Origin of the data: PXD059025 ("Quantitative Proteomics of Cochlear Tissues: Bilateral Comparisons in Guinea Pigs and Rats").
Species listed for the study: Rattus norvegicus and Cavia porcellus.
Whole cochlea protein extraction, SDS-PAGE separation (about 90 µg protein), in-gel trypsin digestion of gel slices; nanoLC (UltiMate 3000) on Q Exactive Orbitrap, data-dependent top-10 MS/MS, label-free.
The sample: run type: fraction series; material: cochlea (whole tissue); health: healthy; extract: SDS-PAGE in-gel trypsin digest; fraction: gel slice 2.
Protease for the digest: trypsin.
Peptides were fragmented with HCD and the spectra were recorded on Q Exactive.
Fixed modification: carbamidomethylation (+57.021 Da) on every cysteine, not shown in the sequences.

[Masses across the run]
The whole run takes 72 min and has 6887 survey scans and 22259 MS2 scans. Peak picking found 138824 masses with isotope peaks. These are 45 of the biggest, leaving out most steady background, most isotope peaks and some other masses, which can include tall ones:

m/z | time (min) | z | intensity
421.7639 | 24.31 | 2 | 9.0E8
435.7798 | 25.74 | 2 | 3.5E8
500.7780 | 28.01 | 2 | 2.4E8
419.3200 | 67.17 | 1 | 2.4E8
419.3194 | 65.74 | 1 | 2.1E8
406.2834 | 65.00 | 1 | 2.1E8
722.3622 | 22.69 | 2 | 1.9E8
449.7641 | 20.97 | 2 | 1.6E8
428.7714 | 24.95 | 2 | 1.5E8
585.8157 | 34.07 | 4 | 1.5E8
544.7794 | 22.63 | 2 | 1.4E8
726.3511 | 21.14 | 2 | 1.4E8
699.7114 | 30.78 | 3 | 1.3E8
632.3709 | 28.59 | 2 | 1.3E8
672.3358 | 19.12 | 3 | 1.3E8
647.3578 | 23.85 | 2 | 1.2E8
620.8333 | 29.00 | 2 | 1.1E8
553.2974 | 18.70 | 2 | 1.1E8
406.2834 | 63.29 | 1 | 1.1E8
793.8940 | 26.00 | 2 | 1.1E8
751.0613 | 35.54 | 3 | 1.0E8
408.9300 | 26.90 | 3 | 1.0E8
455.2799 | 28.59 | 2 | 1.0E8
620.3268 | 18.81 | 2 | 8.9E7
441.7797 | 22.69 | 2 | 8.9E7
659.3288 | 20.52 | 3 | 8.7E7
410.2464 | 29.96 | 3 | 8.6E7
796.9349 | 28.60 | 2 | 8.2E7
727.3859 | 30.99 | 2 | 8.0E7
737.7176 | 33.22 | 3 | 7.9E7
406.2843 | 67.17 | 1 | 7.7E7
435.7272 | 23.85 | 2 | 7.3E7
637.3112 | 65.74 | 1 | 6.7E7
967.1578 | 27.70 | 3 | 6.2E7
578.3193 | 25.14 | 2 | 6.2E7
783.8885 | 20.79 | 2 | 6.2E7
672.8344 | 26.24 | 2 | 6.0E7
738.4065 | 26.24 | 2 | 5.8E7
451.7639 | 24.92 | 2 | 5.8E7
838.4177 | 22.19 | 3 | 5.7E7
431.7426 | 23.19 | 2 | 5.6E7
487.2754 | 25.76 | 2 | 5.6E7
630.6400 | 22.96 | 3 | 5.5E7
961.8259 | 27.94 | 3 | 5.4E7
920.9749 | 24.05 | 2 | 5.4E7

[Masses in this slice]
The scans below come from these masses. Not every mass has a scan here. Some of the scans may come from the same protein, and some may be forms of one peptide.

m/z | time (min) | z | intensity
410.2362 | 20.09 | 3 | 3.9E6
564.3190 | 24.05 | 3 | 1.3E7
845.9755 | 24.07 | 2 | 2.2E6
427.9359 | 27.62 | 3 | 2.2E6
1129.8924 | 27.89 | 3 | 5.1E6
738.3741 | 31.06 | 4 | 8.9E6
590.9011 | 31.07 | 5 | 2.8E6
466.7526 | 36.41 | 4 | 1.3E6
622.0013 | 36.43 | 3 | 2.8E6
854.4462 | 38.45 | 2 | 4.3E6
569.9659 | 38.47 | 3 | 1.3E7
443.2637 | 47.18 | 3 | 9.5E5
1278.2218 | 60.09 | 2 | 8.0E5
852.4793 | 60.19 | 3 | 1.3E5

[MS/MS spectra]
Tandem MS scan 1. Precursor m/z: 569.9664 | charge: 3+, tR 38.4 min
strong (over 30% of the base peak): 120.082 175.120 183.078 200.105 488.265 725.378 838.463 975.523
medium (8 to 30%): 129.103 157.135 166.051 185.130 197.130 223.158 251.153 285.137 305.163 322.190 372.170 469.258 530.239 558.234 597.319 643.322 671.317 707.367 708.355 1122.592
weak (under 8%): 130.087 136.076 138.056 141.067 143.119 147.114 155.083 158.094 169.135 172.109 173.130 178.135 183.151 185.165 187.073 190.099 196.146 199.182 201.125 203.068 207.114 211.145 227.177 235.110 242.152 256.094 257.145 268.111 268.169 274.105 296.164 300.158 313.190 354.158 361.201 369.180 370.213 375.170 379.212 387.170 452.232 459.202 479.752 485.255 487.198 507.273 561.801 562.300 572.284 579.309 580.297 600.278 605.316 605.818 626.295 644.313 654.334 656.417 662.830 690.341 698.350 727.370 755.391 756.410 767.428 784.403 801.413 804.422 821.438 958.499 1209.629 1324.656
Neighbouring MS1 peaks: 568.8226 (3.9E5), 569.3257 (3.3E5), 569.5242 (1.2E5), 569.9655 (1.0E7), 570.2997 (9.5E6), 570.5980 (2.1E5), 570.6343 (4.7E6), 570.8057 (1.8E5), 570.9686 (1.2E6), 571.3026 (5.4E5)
Ranking:
1) AQLADSFHLQQFFR | 99%
Annotation:
120.082 → immonium F
157.135 → LA-CO internal
158.094 → y1-NH3+
172.109 → a2+
175.120 → y1+
183.078 → b2-NH3+
185.130 → LA internal
187.073 → AD internal
200.105 → b2+
203.068 → DS internal
207.114 → SF-CO internal
223.158 → HL-CO internal
235.110 → SF internal
242.152 → QL internal
251.153 → HL internal
256.094 → ADS-H2O internal
274.105 → ADS internal
285.137 → FH internal
296.164 → b3-NH3+
300.158 → LAD internal
305.163 → y2-NH3+
313.190 → b3+
322.190 → y2+
354.158 → SFH-H2O internal
370.213 → LQQ internal
372.170 → SFH internal
379.212 → HLQ internal
452.232 → y3-NH3+
469.258 → y3+
479.752 → y7-NH3++
485.255 → SFHL internal
487.198 → DSFH internal
488.265 → y7++
507.273 → HLQQ internal
561.801 → y8++
562.300 → y8++ 13C
579.309 → y4-H2O+
580.297 → y4-NH3+
597.319 → y4+
605.316 → y9++
605.818 → y9++ 13C
662.830 → y10++
698.350 → y11++
708.355 → y5-NH3+
725.378 → y5+
821.438 → y6-NH3+
838.463 → y6+
958.499 → y7-NH3+
975.523 → y7+
1122.592 → y8+
1209.629 → y9+
1324.656 → y10+

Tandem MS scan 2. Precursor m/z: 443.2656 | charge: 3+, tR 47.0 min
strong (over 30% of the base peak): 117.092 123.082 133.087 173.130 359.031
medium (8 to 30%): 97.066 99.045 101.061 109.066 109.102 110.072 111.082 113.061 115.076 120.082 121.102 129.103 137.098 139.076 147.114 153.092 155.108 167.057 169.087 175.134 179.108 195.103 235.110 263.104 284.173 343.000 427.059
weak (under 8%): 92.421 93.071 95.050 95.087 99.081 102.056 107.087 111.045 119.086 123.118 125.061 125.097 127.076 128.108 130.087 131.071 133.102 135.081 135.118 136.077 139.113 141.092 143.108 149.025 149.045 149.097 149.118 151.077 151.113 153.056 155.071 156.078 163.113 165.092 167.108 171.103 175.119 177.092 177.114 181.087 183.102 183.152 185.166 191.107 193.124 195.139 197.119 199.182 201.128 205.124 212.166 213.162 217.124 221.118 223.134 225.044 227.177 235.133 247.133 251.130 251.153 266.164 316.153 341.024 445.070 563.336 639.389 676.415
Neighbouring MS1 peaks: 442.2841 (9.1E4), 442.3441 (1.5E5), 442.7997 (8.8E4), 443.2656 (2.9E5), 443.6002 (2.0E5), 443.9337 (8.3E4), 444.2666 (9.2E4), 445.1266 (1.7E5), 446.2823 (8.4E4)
Ranking: unidentified

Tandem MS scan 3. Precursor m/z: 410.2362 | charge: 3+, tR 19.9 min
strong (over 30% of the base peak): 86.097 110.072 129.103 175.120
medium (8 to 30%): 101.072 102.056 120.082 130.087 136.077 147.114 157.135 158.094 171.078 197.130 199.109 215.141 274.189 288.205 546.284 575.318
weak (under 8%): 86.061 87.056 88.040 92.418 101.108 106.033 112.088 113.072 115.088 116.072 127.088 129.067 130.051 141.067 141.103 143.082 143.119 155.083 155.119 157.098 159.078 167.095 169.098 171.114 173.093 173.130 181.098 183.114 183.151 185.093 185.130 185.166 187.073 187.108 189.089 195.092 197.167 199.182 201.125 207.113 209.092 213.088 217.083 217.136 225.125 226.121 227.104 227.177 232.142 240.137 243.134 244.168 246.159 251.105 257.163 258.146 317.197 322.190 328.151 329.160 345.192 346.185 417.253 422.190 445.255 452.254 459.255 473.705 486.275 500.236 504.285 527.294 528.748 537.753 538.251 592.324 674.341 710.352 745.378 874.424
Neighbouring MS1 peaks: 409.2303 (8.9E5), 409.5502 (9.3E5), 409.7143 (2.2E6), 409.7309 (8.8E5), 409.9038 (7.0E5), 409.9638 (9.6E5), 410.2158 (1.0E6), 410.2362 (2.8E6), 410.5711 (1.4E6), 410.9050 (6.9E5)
Ranking:
1) KLLEAQSHFR | 99%
Annotation:
86.097 → immonium L/I
101.072 → immonium Q
101.108 → a1+
102.056 → immonium E
110.072 → immonium H
112.088 → immonium R-NH3
120.082 → immonium F
158.094 → y1-NH3+
175.120 → y1+
322.190 → y2+
329.160 → y5-NH3++
445.255 → b8-H2O++
459.255 → y3+
546.284 → y4+
674.341 → y5+
745.378 → y6+
874.424 → y7+

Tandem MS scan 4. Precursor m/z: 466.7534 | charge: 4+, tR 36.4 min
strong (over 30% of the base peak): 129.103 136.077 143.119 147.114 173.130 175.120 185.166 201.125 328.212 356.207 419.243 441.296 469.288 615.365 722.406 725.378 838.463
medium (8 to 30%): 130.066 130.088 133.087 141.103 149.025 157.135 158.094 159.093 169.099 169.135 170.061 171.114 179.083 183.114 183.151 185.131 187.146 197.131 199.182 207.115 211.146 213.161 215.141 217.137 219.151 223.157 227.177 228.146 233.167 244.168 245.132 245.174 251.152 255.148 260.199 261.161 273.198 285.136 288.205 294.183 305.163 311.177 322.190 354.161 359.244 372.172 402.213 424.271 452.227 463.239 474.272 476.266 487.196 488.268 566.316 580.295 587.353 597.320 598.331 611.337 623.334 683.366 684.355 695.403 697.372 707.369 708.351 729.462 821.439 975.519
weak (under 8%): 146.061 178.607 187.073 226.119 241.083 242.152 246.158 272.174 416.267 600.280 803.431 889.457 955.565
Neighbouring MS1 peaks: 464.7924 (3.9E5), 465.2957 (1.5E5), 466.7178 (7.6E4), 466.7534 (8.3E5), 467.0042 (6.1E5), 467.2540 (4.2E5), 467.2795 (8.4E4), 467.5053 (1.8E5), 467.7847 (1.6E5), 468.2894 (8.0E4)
Compared with scan 1, this peptide measures about 156.11 Da heavier. The peaks in common include scan 1's y1+, y2+, y4+, y5+, y6+, y7+ and y7++. Shifted by that mass: scan 1's b2+ to 356.207 (b3+ here), b3+ to 469.288 (b4+ here).
Ranking:
1) RAQLADSFHLQQFFR | 99%
Annotation:
158.094 → y1-NH3+
175.120 → y1+
178.607 → b3++
228.146 → b2+
305.163 → y2-NH3+
322.190 → y2+
328.212 → a3+
354.161 → SFH-H2O internal
356.207 → b3+
372.172 → SFH internal
441.296 → a4+
452.227 → y3-NH3+
469.288 → b4+
487.196 → DSFH internal
488.268 → y7++
580.295 → y4-NH3+
597.320 → y4+
708.351 → y5-NH3+
725.378 → y5+
821.439 → y6-NH3+
838.463 → y6+
889.457 → b8+
975.519 → y7+

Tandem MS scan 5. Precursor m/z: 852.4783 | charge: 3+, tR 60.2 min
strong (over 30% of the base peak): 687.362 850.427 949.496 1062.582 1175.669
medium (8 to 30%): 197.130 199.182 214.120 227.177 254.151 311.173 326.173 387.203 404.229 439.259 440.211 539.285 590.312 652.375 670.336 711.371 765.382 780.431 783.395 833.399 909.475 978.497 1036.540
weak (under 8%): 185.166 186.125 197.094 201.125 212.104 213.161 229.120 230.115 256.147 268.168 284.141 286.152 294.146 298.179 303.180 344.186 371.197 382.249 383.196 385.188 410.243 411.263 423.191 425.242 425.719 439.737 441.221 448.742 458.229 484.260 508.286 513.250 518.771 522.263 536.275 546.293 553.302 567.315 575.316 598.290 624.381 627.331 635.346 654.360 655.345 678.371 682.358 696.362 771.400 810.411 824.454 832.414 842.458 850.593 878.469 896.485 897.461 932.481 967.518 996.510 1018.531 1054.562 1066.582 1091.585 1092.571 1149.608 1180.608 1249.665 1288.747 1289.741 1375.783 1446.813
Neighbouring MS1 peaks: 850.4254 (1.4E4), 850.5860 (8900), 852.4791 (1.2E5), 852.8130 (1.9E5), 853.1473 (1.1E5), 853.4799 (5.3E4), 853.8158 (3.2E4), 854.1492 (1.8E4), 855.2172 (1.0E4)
Ranking:
1) VNPVEIGAESLASLLIVYPWTQR | 99%
Annotation:
185.166 → IV-CO internal
186.125 → a2+
197.094 → b2-NH3+
197.130 → PV internal
199.182 → LL-CO internal
201.125 → SL internal
212.104 → NP internal
213.161 → IV internal
214.120 → b2+
227.177 → LL internal
229.120 → VE internal
230.115 → TQ internal
256.147 → PW-CO internal
284.141 → PW internal
286.152 → y2-NH3+
294.146 → b3-NH3+
303.180 → y2+
311.173 → b3+
326.173 → PVE internal
344.186 → y5++
371.197 → EIGA internal
382.249 → a4+
385.188 → PWT internal
387.203 → y3-NH3+
404.229 → y3+
410.243 → b4+
425.719 → y6++
439.259 → PVEI internal
513.250 → PWTQ internal
522.263 → b5-NH3+
539.285 → b5+
567.315 → PVEIGA internal
590.312 → y4+
624.381 → a6+
635.346 → b6-NH3+
652.375 → b6+
670.336 → y5-NH3+
687.362 → y5+
780.431 → b8+
832.414 → y6-H2O+
833.399 → y6-NH3+
850.427 → y6+
909.475 → b9+
949.496 → y7+
978.497 → b10-H2O+
996.510 → b10+
1062.582 → y8+
1091.585 → b11-H2O+
1092.571 → b11-NH3+
1175.669 → y9+
1249.665 → b13-H2O+
1288.747 → y10+
1289.741 → y10+ 13C
1375.783 → y11+
1446.813 → y12+

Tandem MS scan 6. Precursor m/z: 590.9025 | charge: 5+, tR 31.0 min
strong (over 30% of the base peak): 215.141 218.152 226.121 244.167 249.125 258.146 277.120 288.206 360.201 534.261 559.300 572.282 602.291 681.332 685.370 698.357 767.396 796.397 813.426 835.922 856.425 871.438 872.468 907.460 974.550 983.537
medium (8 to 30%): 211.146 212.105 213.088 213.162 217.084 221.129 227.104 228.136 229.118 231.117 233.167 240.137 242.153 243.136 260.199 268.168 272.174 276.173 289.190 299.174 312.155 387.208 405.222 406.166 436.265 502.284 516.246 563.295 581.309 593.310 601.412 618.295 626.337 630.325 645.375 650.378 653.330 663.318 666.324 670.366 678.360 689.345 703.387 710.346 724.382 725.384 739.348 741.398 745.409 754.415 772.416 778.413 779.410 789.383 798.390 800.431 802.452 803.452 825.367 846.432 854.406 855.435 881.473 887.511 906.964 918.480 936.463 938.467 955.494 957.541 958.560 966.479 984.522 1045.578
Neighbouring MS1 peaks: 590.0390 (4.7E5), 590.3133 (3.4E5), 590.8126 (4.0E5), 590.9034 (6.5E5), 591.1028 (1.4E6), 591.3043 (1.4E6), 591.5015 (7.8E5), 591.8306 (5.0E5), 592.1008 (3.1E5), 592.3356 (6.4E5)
Ranking:
1) KFEEFQTDLAAHEERVNEVNQFAAK | 90%
Annotation:
218.152 → y2+
276.173 → b2+
289.190 → y3+
387.208 → b3-H2O+
405.222 → b3+
436.265 → y4+
516.246 → b13+++
534.261 → b4+
663.318 → b5-H2O+
678.360 → y6+
681.332 → b5+
767.396 → y13++
796.397 → b20+++
835.922 → y14++
871.438 → y15++
906.964 → y16++
907.460 → y16++ 13C

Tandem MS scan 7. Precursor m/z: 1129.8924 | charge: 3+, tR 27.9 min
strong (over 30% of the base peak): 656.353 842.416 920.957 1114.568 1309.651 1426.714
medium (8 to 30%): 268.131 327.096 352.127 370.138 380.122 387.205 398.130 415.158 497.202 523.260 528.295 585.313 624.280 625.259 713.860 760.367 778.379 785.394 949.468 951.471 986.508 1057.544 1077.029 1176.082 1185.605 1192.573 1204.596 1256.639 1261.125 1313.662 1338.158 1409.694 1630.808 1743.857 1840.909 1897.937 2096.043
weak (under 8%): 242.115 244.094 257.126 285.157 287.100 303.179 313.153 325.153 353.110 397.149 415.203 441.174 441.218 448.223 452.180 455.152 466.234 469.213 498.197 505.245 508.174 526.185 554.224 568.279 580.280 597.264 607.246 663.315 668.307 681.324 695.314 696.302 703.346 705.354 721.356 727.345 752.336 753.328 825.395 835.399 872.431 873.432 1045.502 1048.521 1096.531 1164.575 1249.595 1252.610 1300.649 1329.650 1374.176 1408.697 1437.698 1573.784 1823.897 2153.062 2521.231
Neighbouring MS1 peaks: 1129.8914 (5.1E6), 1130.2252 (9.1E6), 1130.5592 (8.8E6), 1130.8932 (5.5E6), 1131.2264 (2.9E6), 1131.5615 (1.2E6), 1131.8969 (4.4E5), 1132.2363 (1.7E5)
Ranking: no confident match

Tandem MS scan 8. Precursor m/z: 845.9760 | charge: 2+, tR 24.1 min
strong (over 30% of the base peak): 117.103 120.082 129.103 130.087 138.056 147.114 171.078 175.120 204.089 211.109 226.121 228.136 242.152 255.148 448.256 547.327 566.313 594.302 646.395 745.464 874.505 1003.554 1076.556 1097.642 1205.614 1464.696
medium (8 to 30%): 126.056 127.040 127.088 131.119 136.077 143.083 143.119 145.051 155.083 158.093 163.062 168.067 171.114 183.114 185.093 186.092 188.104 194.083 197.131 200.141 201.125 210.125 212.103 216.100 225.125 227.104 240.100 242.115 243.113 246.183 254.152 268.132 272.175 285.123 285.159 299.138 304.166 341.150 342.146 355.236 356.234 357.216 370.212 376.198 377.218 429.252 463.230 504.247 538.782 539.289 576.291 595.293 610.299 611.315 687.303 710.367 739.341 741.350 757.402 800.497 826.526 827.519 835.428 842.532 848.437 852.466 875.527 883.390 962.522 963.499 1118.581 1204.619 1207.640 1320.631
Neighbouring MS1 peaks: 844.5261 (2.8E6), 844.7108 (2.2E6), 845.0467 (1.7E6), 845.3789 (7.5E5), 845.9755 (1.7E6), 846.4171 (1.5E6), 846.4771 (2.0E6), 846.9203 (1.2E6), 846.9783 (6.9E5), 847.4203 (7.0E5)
Ranking:
1) LQQSHPLSANQIQVK | 99%
Annotation:
129.103 → y1-H2O+
130.087 → y1-NH3+
147.114 → y1+
225.125 → b2-NH3+
242.152 → b2+
246.183 → y2+
356.234 → y3-H2O+
357.216 → y3-NH3+
370.212 → b3+
538.782 → b10++
566.313 → a5+
576.291 → b5-H2O+
594.302 → b5+
962.522 → b9+
1076.556 → b10+
1097.642 → y10+
1204.619 → b11+
Apparently also in the isolation window: VQGSDSDEEVVVATTR (2+), giving y1+ 175.120, b2+ 228.136, b3+ 285.159, y3+ 377.218, y4+ 448.256, y5+ 547.327, y6+ 646.395, y7+ 745.464, y8+ 874.505, y9+ 1003.554, y10+ 1118.581, y11+ 1205.614, y12+ 1320.631, y14+ 1464.696

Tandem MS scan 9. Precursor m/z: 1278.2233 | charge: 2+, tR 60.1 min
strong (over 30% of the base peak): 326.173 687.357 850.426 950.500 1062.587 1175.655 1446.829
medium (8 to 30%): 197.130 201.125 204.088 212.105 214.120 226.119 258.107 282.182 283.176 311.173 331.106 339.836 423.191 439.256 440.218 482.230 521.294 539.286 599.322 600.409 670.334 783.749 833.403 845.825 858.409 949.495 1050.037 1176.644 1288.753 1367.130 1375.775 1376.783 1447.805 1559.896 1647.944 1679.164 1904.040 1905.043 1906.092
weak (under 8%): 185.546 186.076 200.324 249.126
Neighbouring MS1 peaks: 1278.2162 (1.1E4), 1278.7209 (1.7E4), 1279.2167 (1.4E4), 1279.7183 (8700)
The same neutral mass as scan 5, at another charge and at about the same time. Recurring here: that scan's y5+, y6+, y7+, y8+, y9+, y10+, y11+ and y12+.
Ranking:
1) VNPVEIGAESLASLLIVYPWTQR | 98%
Annotation:
197.130 → PV internal
201.125 → SL internal
212.105 → NP internal
214.120 → b2+
283.176 → a3+
311.173 → b3+
326.173 → PVE internal
439.256 → PVEI internal
440.218 → NPVE internal
539.286 → b5+
670.334 → y5-NH3+
687.357 → y5+
833.403 → y6-NH3+
850.426 → y6+
949.495 → y7+
1062.587 → y8+
1175.655 → y9+
1288.753 → y10+
1375.775 → y11+
1376.783 → y11+ 13C
1446.829 → y12+
1559.896 → y13+
1904.040 → y17+
1905.043 → y17+ 13C

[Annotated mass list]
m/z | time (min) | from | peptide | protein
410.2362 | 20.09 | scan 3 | KLLEAQSHFR | Sptan1
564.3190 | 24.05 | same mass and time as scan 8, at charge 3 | LQQSHPLSANQIQVK | Sptan1
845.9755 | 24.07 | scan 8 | LQQSHPLSANQIQVK | Sptan1
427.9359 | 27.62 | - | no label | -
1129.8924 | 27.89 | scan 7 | no label | -
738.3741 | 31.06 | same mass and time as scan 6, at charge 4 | KFEEFQTDLAAHEERVNEVNQFAAK | Sptan1
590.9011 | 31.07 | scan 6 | KFEEFQTDLAAHEERVNEVNQFAAK | Sptan1
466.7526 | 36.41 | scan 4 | RAQLADSFHLQQFFR | Sptan1
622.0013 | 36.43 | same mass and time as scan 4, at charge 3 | RAQLADSFHLQQFFR | Sptan1
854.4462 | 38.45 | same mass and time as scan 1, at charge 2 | AQLADSFHLQQFFR | Sptan1
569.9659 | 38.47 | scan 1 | AQLADSFHLQQFFR | Sptan1
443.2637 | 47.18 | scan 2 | no label | -
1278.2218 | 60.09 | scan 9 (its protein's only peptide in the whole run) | VNPVEIGAESLASLLIVYPWTQR | a variant or close relative of Hbb (rests on one peptide)
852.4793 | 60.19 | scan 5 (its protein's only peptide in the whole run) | VNPVEIGAESLASLLIVYPWTQR | a variant or close relative of Hbb (rests on one peptide)

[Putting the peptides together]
- Scans 1, 3, 4, 6 and 8: 5 peptides of Spectrin alpha chain, non-erythrocytic 1 (Sptan1, P16086). These scans cover residues 190-214, 321-335, 566-580 and 2078-2087 of its 2472 residues.